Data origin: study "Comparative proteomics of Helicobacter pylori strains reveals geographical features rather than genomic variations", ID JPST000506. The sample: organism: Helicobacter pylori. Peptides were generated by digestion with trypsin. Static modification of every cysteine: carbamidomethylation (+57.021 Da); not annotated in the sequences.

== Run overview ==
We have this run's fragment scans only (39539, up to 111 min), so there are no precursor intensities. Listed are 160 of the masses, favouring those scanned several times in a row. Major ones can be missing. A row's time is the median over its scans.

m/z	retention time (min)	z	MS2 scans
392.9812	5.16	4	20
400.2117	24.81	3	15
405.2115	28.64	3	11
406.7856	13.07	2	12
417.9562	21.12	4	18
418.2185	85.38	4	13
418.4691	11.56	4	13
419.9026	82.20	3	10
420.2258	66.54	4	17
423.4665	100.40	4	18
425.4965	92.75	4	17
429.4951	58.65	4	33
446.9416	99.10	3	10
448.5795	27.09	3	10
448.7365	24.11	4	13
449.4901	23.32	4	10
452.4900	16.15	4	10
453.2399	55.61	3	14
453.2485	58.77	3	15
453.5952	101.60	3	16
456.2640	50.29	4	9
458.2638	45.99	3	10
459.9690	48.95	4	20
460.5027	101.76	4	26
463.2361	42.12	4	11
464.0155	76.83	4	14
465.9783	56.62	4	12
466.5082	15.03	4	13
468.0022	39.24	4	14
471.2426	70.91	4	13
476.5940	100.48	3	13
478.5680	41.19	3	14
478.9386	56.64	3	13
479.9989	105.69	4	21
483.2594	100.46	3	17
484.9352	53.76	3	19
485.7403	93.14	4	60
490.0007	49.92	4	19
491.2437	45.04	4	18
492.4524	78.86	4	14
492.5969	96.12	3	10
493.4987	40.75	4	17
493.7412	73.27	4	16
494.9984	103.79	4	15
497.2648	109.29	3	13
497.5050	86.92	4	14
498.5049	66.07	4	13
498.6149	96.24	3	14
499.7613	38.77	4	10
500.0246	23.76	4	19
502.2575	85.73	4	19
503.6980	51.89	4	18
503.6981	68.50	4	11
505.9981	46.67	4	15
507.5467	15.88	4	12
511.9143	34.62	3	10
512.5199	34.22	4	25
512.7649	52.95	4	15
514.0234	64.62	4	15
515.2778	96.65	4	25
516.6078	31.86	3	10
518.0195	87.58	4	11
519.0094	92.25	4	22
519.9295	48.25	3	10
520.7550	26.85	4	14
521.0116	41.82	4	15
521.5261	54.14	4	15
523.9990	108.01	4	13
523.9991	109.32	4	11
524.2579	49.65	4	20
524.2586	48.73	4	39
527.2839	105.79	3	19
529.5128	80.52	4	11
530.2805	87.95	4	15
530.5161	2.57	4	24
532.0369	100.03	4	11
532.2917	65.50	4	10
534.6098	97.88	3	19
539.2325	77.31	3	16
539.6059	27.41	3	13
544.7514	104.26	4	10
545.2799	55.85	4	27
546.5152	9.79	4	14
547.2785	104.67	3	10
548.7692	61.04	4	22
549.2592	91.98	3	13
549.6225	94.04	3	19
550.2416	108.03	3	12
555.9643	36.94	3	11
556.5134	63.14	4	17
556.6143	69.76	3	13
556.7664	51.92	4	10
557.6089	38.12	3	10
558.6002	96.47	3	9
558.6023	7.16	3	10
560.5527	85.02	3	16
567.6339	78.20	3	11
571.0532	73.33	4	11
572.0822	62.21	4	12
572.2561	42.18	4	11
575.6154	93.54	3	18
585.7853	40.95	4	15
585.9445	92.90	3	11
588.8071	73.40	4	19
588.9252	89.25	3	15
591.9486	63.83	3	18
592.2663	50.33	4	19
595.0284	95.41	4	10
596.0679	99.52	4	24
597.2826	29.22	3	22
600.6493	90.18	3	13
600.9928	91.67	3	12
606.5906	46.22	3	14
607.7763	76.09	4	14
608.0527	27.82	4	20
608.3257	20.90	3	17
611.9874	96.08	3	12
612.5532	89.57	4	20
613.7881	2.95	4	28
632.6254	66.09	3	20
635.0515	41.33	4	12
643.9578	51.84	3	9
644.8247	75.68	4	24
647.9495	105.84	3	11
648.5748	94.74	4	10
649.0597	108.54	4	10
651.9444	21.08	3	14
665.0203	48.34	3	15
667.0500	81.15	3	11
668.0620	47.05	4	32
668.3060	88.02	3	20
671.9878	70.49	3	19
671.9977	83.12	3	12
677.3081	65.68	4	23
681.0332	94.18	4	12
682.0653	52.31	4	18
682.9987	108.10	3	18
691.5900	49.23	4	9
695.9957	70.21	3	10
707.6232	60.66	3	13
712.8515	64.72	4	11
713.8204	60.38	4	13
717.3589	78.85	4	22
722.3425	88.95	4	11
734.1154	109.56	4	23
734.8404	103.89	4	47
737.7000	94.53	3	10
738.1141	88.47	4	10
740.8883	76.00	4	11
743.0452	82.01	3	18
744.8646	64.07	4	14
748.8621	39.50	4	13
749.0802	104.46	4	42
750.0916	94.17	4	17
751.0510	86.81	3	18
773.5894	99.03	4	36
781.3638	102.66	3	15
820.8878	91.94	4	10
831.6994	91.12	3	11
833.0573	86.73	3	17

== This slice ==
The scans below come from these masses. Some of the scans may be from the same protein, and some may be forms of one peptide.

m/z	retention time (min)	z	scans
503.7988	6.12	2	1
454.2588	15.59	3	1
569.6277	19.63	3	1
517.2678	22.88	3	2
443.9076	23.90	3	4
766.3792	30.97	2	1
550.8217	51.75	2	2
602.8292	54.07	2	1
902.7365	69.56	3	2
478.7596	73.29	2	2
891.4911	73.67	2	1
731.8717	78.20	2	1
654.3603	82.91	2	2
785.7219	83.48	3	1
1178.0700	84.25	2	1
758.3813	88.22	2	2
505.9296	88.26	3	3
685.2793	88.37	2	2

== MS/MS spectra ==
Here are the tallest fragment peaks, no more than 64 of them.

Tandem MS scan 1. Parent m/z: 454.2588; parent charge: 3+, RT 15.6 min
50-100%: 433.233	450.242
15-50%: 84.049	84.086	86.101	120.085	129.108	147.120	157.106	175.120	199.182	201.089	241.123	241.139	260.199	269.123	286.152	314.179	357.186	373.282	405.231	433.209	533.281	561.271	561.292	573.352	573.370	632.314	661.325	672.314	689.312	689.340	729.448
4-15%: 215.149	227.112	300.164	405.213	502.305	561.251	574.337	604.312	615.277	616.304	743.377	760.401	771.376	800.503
Proposed sequence: REFQAGVAEIIK 0.99
Source protein: 3-dehydroquinate synthase (aroB, A0A7K1NYN3)
Fragment annotation: 260.199 -> y2; 269.123 -> b2-NH3; 286.152 -> b2; 373.282 -> y3; 405.231 -> a3; 433.209 -> b3; 502.305 -> y4; 533.281 -> a4; 561.271 -> b4; 573.352 -> y5; 604.312 -> a5; 615.277 -> b5-NH3; 632.314 -> b5; 672.314 -> b6-NH3; 689.340 -> b6; 729.448 -> y7; 771.376 -> b7-NH3; 800.503 -> y8

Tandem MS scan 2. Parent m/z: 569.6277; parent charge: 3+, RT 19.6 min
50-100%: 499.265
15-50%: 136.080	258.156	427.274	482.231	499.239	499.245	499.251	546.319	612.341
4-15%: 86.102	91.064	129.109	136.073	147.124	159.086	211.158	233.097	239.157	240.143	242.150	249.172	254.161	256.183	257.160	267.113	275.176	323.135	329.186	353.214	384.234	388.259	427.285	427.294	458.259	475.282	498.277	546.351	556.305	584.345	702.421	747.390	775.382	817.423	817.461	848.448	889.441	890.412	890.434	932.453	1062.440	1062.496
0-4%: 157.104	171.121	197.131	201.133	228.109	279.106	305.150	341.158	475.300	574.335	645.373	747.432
Proposed sequence: RVQDLYDN(deam)GVASLQK 0.99
Source protein: 36 kDa antigen (HP_1488, P94851) (or a close relative)
Fragment annotation: 129.109 -> a1; 136.073 -> Imm-Y; 239.157 -> b2-NH3; 242.150 -> internal-LQ; 256.183 -> b2; 257.160 -> y2-H2O; 275.176 -> y2; 329.186 -> internal-SLQ; 384.234 -> b3; 388.259 -> y3; 458.259 -> y4-NH3; 475.282 -> y4; 482.231 -> b4-NH3; 499.265 -> b4; 546.319 -> y5; 584.345 -> a5; 612.341 -> b5; 645.373 -> y6; 702.421 -> y7; 775.382 -> b6; 817.423 -> y8; 890.434 -> b7; 932.453 -> y9; 1062.496 -> b9

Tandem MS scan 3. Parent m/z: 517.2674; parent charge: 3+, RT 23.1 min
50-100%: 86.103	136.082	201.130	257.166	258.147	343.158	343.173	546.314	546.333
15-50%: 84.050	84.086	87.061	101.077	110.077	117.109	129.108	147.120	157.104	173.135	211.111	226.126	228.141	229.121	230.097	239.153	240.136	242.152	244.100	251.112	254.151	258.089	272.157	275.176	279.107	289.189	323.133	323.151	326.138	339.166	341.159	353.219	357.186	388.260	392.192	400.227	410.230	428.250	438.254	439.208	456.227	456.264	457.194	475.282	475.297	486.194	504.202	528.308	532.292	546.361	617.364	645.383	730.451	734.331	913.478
Compared with scan 2, the neutral mass is about 157.08 Da lighter. The peaks in common include that scan's y2, y3, y4 and y6.
Proposed sequence: VQDLYDNGVASLQK 0.99
Source protein: 36 kDa antigen (HP_1488, P94851) (or a close relative)
Fragment annotation: 211.111 -> b2-NH3; 228.141 -> b2; 254.151 -> internal-ASL-H2O; 258.147 -> y2-NH3; 272.157 -> internal-ASL; 275.176 -> y2; 326.138 -> b3-NH3; 343.158 -> b3; 388.260 -> y3; 400.227 -> y8-NH3 2+; 428.250 -> a4; 439.208 -> b4-NH3; 456.227 -> b4; 475.282 -> y4; 528.308 -> y5-H2O; 546.333 -> y5; 645.383 -> y6; 734.331 -> b6; 913.478 -> y9-H2O

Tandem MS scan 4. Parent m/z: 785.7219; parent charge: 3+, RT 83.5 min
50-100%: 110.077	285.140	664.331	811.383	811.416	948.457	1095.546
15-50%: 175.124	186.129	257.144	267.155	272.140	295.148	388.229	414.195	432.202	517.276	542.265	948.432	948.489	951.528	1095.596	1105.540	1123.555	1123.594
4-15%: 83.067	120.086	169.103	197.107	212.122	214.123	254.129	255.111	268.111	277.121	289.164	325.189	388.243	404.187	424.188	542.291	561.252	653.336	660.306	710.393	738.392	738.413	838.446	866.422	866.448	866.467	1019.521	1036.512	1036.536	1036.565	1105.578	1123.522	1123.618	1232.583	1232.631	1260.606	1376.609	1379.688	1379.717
Proposed sequence: NVGDRPVQIGSHFHFFEVNR 0.99
Source protein: Urease subunit alpha (ureA, P14916)
Fragment annotation: 175.124 -> y1; 186.129 -> a2; 214.123 -> b2; 257.144 -> internal-HF-CO; 272.140 -> y2-NH3; 277.121 -> internal-FE; 285.140 -> internal-HF; 289.164 -> y2; 295.148 -> internal-FF; 325.189 -> internal-PVQ; 388.229 -> y3; 424.188 -> internal-FFE; 432.202 -> internal-FHF; 517.276 -> y4; 542.265 -> b5; 561.252 -> internal-HFFE; 660.306 -> y10 2+; 664.331 -> y5; 710.393 -> a7; 738.392 -> b7; 811.416 -> y6; 838.446 -> a8; 866.448 -> b8; 948.457 -> y7; 1019.521 -> b10-NH3; 1036.565 -> b10; 1095.546 -> y8; 1095.596 -> a11; 1105.578 -> b11-H2O; 1123.594 -> b11; 1232.583 -> y9; 1260.606 -> b12; 1376.609 -> y11

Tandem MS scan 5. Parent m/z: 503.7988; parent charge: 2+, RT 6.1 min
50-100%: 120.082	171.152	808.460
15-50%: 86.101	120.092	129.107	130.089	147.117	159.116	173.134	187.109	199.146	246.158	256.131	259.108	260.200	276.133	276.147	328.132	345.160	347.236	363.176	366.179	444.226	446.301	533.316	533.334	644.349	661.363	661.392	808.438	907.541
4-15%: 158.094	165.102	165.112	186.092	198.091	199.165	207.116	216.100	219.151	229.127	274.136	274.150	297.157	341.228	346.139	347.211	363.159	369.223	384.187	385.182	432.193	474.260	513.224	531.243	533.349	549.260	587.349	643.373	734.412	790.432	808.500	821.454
Proposed sequence: VVFQSVSIK 0.99
Source protein: 3-dehydroquinate synthase (aroB, A0A7K1NYN3)
Fragment annotation: 120.082 -> Imm-F; 130.089 -> y1-NH3; 147.117 -> y1; 171.152 -> a2; 199.146 -> b2; 260.200 -> y2; 345.160 -> internal-FQS-H2O; 347.236 -> y3; 363.176 -> internal-FQS; 446.301 -> y4; 533.334 -> y5; 643.373 -> y6-H2O; 661.392 -> y6; 808.460 -> y7; 907.541 -> y8

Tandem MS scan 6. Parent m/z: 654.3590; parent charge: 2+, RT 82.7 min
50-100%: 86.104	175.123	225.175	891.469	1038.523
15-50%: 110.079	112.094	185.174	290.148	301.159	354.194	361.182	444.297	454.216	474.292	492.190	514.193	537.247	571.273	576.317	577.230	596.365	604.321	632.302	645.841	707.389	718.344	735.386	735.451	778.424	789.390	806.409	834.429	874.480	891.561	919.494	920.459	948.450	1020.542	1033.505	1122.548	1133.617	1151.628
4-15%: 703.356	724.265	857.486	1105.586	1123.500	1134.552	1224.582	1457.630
Proposed sequence: RIFGFNALVDR 0.99
Source protein: Urease subunit alpha (ureA, P14916)
Fragment annotation: 175.123 -> y1; 290.148 -> y2; 474.292 -> b4; 576.317 -> y10 2+; 604.321 -> b5-NH3; 645.841 -> precursor-NH3 2+; 718.344 -> b6-NH3; 735.386 -> b6; 789.390 -> b7-NH3; 806.409 -> b7; 834.429 -> y7; 891.469 -> y8; 919.494 -> b8; 1020.542 -> y9-H2O; 1038.523 -> y9; 1133.617 -> b10; 1134.552 -> y10-NH3; 1151.628 -> y10

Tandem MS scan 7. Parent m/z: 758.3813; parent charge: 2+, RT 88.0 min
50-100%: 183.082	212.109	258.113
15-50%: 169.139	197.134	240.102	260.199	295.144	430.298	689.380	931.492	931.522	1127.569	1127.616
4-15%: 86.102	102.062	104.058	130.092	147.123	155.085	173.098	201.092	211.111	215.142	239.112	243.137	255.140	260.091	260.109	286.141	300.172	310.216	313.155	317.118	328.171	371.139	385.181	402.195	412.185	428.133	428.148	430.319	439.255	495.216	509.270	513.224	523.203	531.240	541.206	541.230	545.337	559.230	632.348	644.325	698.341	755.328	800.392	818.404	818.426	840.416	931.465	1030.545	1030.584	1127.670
Proposed sequence: EAGMPVIEGSDGLLK 0.99
Source protein: Biotin carboxylase (RGC53_05360, A0AAW8XFX5)
Fragment annotation: 173.098 -> a2; 183.082 -> b2-H2O; 201.092 -> b2; 215.142 -> internal-IE-CO; 240.102 -> b3-H2O; 243.137 -> internal-IE; 258.113 -> b3; 260.091 -> internal-GSD; 260.109 -> internal-AGM; 260.199 -> y2; 286.141 -> internal-DGL; 310.216 -> internal-PVI; 328.171 -> internal-MPV; 371.139 -> b4-H2O; 430.298 -> y4; 439.255 -> internal-PVIE; 545.337 -> y5; 632.348 -> y6; 689.380 -> y7; 698.341 -> b7; 800.392 -> y8-H2O; 818.426 -> y8; 931.522 -> y9; 1030.584 -> y10; 1127.616 -> y11

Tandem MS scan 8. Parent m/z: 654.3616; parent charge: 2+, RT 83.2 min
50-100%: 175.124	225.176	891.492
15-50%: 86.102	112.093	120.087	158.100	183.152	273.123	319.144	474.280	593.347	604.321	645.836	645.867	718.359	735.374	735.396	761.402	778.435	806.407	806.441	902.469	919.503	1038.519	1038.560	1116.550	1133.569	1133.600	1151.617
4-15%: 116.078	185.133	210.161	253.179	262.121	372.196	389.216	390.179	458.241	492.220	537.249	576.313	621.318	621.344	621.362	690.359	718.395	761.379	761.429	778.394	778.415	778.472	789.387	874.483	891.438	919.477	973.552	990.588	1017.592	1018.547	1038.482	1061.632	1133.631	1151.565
The same precursor as scan 6. The peaks in common include that scan's b4, b6, b8, b10, y1, y9, y10 and y10 2+.
Proposed sequence: RIFGFNALVDR 0.99
Source protein: Urease subunit alpha (ureA, P14916)
Fragment annotation: 175.124 -> y1; 262.121 -> internal-FN; 273.123 -> y2-NH3; 319.144 -> internal-GFN; 372.196 -> y3-NH3; 389.216 -> y3; 390.179 -> internal-GFNA; 474.280 -> b4; 576.313 -> y10 2+; 593.347 -> a5; 604.321 -> b5-NH3; 621.344 -> b5; 645.836 -> precursor-NH3 2+; 718.359 -> b6-NH3; 735.396 -> b6; 778.435 -> a7; 789.387 -> b7-NH3; 806.441 -> b7; 891.492 -> y8; 902.469 -> b8-NH3; 919.503 -> b8; 990.588 -> a9; 1018.547 -> b9; 1038.519 -> y9; 1116.550 -> b10-NH3; 1133.600 -> b10; 1151.617 -> y10

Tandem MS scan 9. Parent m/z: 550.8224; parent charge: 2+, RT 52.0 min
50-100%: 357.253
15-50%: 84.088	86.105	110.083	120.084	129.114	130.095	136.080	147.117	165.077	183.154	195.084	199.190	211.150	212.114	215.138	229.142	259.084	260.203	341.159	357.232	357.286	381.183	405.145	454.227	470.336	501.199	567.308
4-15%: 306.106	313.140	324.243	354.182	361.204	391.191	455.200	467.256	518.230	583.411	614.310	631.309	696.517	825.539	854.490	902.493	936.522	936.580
Proposed sequence: M(ox)QEILIPLK 0.99
Source protein: 3-dehydroquinate synthase (aroB, A0A7K1NYN3)
Fragment annotation: 147.117 -> y1; 259.084 -> b2-NH3; 260.203 -> y2; 357.253 -> y3; 405.145 -> b3; 454.227 -> b4-CH4SO; 470.336 -> y4; 501.199 -> b4-NH3; 518.230 -> b4; 567.308 -> b5-CH4SO; 583.411 -> y5; 631.309 -> b5; 696.517 -> y6; 825.539 -> y7; 936.522 -> b8-H2O; 936.580 -> y8-NH3

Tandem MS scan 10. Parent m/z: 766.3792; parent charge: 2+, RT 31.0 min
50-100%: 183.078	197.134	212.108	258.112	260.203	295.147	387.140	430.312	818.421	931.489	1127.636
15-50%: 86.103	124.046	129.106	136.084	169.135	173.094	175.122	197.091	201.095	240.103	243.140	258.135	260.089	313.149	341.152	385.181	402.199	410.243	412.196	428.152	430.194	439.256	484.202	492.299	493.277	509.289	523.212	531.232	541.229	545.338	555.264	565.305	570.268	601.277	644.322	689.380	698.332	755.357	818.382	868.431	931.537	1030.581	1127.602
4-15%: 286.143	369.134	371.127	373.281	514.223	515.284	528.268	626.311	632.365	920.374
Relative to scan 7, this peptide measures about 16.00 Da heavier. Shared peaks include scan 7's b2, b3, y2, y5, y7, y8, y10 and y11.
Proposed sequence: EAGM(ox)PVIEGSDGLLK 0.99
Source protein: Biotin carboxylase (RGC53_05360, A0AAW8XFX5)
Fragment annotation: 129.106 -> y1-H2O; 173.094 -> a2; 183.078 -> b2-H2O; 201.095 -> b2; 240.103 -> b3-H2O; 258.112 -> b3; 260.089 -> internal-GSD; 260.203 -> y2; 286.143 -> internal-DGL; 341.152 -> b4-CH4SO; 373.281 -> y3; 387.140 -> b4-H2O; 430.312 -> y4; 439.256 -> internal-PVIE; 484.202 -> b5-H2O; 545.338 -> y5; 601.277 -> b6; 632.365 -> y6; 689.380 -> y7; 818.421 -> y8; 931.489 -> y9; 1030.581 -> y10; 1127.636 -> y11

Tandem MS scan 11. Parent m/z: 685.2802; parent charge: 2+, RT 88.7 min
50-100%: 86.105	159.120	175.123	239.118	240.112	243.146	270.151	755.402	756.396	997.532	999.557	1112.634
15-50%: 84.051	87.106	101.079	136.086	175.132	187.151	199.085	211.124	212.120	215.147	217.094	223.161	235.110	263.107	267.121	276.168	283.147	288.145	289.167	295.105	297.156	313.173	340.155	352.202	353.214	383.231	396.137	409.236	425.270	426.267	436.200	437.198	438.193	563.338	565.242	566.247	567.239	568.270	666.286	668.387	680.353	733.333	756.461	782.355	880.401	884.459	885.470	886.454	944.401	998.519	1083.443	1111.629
Proposed sequence: DFYFMEM(ox)NTR 0.75; or DFYFM(ox)EMNTR 0.10
Too few site-determining ions to place the modification firmly.
Source protein: Biotin carboxylase (RGC53_05360, A0AAW8XFX5)
Fragment annotation (best match): 175.123 -> y1; 235.110 -> a2; 263.107 -> b2; 276.168 -> y2; 666.286 -> y5; 733.333 -> y6-CH4SO; 880.401 -> y7-CH4SO; 944.401 -> y7

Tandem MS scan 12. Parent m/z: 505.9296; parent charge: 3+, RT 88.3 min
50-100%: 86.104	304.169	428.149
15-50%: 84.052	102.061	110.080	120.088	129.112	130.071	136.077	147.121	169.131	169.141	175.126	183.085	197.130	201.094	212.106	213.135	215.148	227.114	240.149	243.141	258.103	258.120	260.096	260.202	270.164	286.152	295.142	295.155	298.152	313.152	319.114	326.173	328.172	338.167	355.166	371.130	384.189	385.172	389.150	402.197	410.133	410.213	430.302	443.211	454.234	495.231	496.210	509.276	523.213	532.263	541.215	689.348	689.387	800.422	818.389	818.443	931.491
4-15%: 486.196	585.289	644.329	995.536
Same neutral mass as scan 7, at another charge and at about the same time. Shared peaks include scan 7's b2, y2, y4, y7 and y8.
Proposed sequence: EAGMPVIEGSDGLLK 0.99
Source protein: Biotin carboxylase (RGC53_05360, A0AAW8XFX5)
Fragment annotation: 201.094 -> b2; 258.103 -> b3; 260.202 -> y2; 371.130 -> b4-H2O; 389.150 -> b4; 430.302 -> y4; 486.196 -> b5; 585.289 -> b6; 689.387 -> y7; 800.422 -> y8-H2O; 818.443 -> y8; 931.491 -> y9

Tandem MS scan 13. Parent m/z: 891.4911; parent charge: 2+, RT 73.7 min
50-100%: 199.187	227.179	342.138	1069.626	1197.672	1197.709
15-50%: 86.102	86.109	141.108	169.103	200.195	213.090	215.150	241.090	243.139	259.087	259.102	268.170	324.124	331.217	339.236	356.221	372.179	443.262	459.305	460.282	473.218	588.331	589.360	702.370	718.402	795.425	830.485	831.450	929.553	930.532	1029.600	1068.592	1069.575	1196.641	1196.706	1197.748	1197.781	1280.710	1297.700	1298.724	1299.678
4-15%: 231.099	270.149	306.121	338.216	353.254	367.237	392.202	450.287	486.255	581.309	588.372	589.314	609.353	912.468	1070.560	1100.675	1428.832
Proposed sequence: LIEETPAVVLEEGVRK 0.99
Source protein: Biotin carboxylase (RGC53_05360, A0AAW8XFX5)
Fragment annotation: 199.187 -> a2; 227.179 -> b2; 268.170 -> internal-PAV; 270.149 -> internal-TPA; 338.216 -> b3-H2O; 356.221 -> b3; 367.237 -> internal-PAVV; 372.179 -> internal-IEE; 459.305 -> y4; 588.331 -> y5; 830.485 -> y7; 929.553 -> y8; 1196.706 -> y11; 1280.710 -> y12-NH3

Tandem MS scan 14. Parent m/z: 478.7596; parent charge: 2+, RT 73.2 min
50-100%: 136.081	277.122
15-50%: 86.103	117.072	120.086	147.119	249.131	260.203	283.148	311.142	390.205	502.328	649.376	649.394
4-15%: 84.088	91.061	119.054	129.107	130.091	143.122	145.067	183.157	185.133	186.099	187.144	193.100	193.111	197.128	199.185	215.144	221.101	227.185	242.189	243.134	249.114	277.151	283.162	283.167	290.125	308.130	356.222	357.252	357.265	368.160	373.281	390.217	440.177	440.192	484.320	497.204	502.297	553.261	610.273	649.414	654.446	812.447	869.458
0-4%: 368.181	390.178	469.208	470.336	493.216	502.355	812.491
Proposed sequence: SGYFEILK 0.90
Source protein: L-lactate permease (lctP1, A0A7G1HP36)
Fragment annotation: 130.091 -> y1-NH3; 242.189 -> y2-H2O; 260.203 -> y2; 290.125 -> b3-H2O; 308.130 -> b3; 373.281 -> y3; 484.320 -> y4-H2O; 502.328 -> y4; 649.394 -> y5; 812.447 -> y6; 869.458 -> y7

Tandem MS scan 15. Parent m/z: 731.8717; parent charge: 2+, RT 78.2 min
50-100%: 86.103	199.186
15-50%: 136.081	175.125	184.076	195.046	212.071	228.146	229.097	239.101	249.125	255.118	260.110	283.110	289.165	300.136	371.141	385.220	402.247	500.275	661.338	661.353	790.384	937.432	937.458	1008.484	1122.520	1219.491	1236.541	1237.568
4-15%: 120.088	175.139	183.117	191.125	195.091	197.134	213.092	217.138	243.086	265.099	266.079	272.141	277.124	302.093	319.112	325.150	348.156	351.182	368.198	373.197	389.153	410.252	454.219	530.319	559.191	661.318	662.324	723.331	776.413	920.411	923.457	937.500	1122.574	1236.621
Proposed sequence: ILNNAFEMQLNR 0.99
Source protein: 3-dehydroquinate synthase (aroB, A0A7K1NYN3)
Fragment annotation: 175.125 -> y1; 199.186 -> a2; 272.141 -> y2-NH3; 289.165 -> y2; 348.156 -> internal-AFE; 371.141 -> internal-EMQ-H2O; 385.220 -> y3-NH3; 389.153 -> internal-EMQ; 402.247 -> y3; 530.319 -> y4; 661.338 -> y5; 790.384 -> y6; 920.411 -> y7-NH3; 937.458 -> y7; 1008.484 -> y8; 1122.520 -> y9; 1236.541 -> y10

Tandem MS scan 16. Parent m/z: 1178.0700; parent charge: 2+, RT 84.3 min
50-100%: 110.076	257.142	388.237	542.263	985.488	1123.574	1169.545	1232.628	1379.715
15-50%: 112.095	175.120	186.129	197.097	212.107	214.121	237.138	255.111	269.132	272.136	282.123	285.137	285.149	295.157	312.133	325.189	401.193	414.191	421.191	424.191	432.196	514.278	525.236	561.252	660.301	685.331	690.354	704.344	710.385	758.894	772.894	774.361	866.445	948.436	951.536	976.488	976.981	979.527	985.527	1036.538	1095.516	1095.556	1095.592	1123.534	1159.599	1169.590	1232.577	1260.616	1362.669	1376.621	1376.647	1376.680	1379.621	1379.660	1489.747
The same neutral mass as scan 4, at another charge. The peaks in common include scan 4's b11, b12, y1, y3, y7, y8, y9 and y10 2+.
Proposed sequence: NVGDRPVQIGSHFHFFEVNR 0.99
Source protein: Urease subunit alpha (ureA, P14916)
Fragment annotation: 175.120 -> y1; 186.129 -> a2; 197.097 -> b2-NH3; 214.121 -> b2; 272.136 -> y2-NH3; 282.123 -> internal-GSH; 325.189 -> internal-PVQ; 388.237 -> y3; 424.191 -> internal-FFE; 432.196 -> internal-FHF; 514.278 -> a5; 525.236 -> b5-NH3; 542.263 -> b5; 561.252 -> internal-HFFE; 660.301 -> y10 2+; 704.344 -> b13 2+; 772.894 -> b14 2+; 866.445 -> b8; 948.436 -> y7; 951.536 -> a9; 976.488 -> y16-H2O 2+; 976.981 -> y16-NH3 2+; 979.527 -> b9; 985.527 -> y16 2+; 1036.538 -> b10; 1095.556 -> y8; 1095.592 -> a11; 1123.574 -> b11; 1169.590 -> precursor-NH3 2+; 1232.577 -> y9; 1232.628 -> a12; 1260.616 -> b12; 1376.647 -> y11; 1489.747 -> y12

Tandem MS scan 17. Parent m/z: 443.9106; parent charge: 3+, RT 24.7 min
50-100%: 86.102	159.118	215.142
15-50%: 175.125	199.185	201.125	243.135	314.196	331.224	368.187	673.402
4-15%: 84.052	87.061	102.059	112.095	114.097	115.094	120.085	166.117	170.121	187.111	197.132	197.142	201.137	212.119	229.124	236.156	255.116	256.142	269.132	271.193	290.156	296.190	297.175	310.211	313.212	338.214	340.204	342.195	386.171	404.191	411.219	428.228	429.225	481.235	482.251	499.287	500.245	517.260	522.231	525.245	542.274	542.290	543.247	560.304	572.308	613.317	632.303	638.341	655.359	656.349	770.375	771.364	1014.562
Proposed sequence: SVELIDIGGN(deam)RR 0.98
Source protein: Urease subunit alpha (ureA, P14916)
Fragment annotation: 102.059 -> Imm-E; 159.118 -> a2; 166.117 -> y2 2+; 175.125 -> y1; 187.111 -> b2; 313.212 -> y2-H2O; 314.196 -> y2-NH3; 331.224 -> y2; 411.219 -> b4-H2O; 429.225 -> b4; 499.287 -> y9-NH3 2+; 543.247 -> y5-NH3; 560.304 -> y5; 572.308 -> y10 2+; 613.317 -> y11-NH3 2+; 656.349 -> y6-NH3; 673.402 -> y6; 770.375 -> y7-H2O; 771.364 -> y7-NH3; 1014.562 -> y9

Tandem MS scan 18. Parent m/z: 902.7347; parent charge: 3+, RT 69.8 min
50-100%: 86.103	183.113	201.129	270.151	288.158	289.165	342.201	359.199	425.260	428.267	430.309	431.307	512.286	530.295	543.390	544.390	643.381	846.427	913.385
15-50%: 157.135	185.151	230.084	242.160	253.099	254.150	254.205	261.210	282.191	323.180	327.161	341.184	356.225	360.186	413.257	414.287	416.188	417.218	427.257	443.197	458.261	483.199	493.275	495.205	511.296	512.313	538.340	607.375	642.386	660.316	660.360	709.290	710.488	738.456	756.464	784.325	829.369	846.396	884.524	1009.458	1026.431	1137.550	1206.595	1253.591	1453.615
Proposed sequence: unknown

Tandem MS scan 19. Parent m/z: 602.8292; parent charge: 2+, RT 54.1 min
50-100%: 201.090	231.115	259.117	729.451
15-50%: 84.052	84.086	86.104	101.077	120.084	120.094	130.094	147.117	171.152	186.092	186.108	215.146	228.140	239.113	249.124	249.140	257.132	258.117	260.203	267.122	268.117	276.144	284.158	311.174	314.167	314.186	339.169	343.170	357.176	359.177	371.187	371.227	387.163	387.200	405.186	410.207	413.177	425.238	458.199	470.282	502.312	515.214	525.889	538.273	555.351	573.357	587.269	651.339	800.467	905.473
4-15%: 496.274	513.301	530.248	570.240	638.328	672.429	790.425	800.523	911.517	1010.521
Relative to scan 1, the neutral mass is about 156.11 Da lighter. The peaks in common include scan 1's y2, y4, y5 and y7.
Proposed sequence: EFQAGVAEIIK 0.99
Source protein: 3-dehydroquinate synthase (aroB, A0A7K1NYN3)
Fragment annotation: 120.084 -> Imm-F; 147.117 -> y1; 249.124 -> a2; 259.117 -> b2-H2O; 260.203 -> y2; 314.167 -> internal-AEI; 357.176 -> internal-GVAE; 387.163 -> b3-H2O; 405.186 -> b3; 458.199 -> b4-H2O; 502.312 -> y4; 515.214 -> b5-H2O; 555.351 -> y5-H2O; 573.357 -> y5; 672.429 -> y6; 729.451 -> y7; 800.467 -> y8; 911.517 -> y9-NH3

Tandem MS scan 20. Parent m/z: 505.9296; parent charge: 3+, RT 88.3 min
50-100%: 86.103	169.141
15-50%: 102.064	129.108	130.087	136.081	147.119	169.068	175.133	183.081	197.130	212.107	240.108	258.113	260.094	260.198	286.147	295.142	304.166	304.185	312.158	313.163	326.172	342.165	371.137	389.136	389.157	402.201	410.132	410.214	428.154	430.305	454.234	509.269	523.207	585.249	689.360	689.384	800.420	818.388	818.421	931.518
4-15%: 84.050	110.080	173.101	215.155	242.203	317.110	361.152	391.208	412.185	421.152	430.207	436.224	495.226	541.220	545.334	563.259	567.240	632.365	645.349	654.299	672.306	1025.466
The same precursor as scan 12 and at about the same time. The peaks in common include that scan's b4, y2, y4 and y7.
Proposed sequence: EAGMPVIEGSDGLLK 0.99
Source protein: Biotin carboxylase (RGC53_05360, A0AAW8XFX5)
Fragment annotation: 130.087 -> y1-NH3; 183.081 -> b2-H2O; 258.113 -> b3; 260.094 -> internal-GSD; 260.198 -> y2; 317.110 -> internal-GSDG; 361.152 -> a4; 371.137 -> b4-H2O; 389.136 -> internal-EGSD; 389.157 -> b4; 430.305 -> y4; 545.334 -> y5; 632.365 -> y6; 689.384 -> y7; 800.420 -> y8-H2O; 818.421 -> y8; 931.518 -> y9

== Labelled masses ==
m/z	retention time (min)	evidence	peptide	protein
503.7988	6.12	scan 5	VVFQSVSIK	aroB
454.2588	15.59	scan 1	REFQAGVAEIIK	aroB
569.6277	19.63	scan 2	RVQDLYDN(deam)GVASLQK	HP_1488 (or a close relative)
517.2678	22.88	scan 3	VQDLYDNGVASLQK	HP_1488 (or a close relative)
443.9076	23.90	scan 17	SVELIDIGGN(deam)RR	ureA
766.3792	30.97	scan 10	EAGM(ox)PVIEGSDGLLK	Biotin carboxylase (A0AAW8XFX5)
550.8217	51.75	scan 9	M(ox)QEILIPLK	aroB
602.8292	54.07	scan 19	EFQAGVAEIIK	aroB
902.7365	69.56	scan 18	no label	-
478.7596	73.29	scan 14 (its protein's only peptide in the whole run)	SGYFEILK	lctP1 (rests on one peptide)
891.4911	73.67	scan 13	LIEETPAVVLEEGVRK	Biotin carboxylase (A0AAW8XFX5)
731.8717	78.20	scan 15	ILNNAFEMQLNR	aroB
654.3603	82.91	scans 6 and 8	RIFGFNALVDR	ureA
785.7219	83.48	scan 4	NVGDRPVQIGSHFHFFEVNR	ureA
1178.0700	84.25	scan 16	NVGDRPVQIGSHFHFFEVNR	ureA
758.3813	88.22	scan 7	EAGMPVIEGSDGLLK	Biotin carboxylase (A0AAW8XFX5)
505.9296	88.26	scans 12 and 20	EAGMPVIEGSDGLLK	Biotin carboxylase (A0AAW8XFX5)
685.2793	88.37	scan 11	DFYFMEM(ox)NTR (site uncertain)	Biotin carboxylase (A0AAW8XFX5)

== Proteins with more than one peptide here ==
- Scans 1, 5, 9, 15 and 19: 5 peptides of 3-dehydroquinate synthase (aroB, A0A7K1NYN3). These scans cover residues 1-9, 74-85, 166-177 and 202-210 of its 343 residues.
- Scans 2 and 3: 2 peptides of 36 kDa antigen (HP_1488, P94851). These scans cover residues 135-149 of its 329 residues. Each could also come from a close relative.
- Scans 4, 6, 8, 16 and 17: 3 peptides of Urease subunit alpha (ureA, P14916). These scans cover residues 133-152 and 183-204 of its 238 residues.
- Scans 7, 10, 11, 12, 13 and 20: 3 peptides of Biotin carboxylase (RGC53_05360, A0AAW8XFX5). These scans cover residues 136-150, 249-264 and 295-304 of its 455 residues.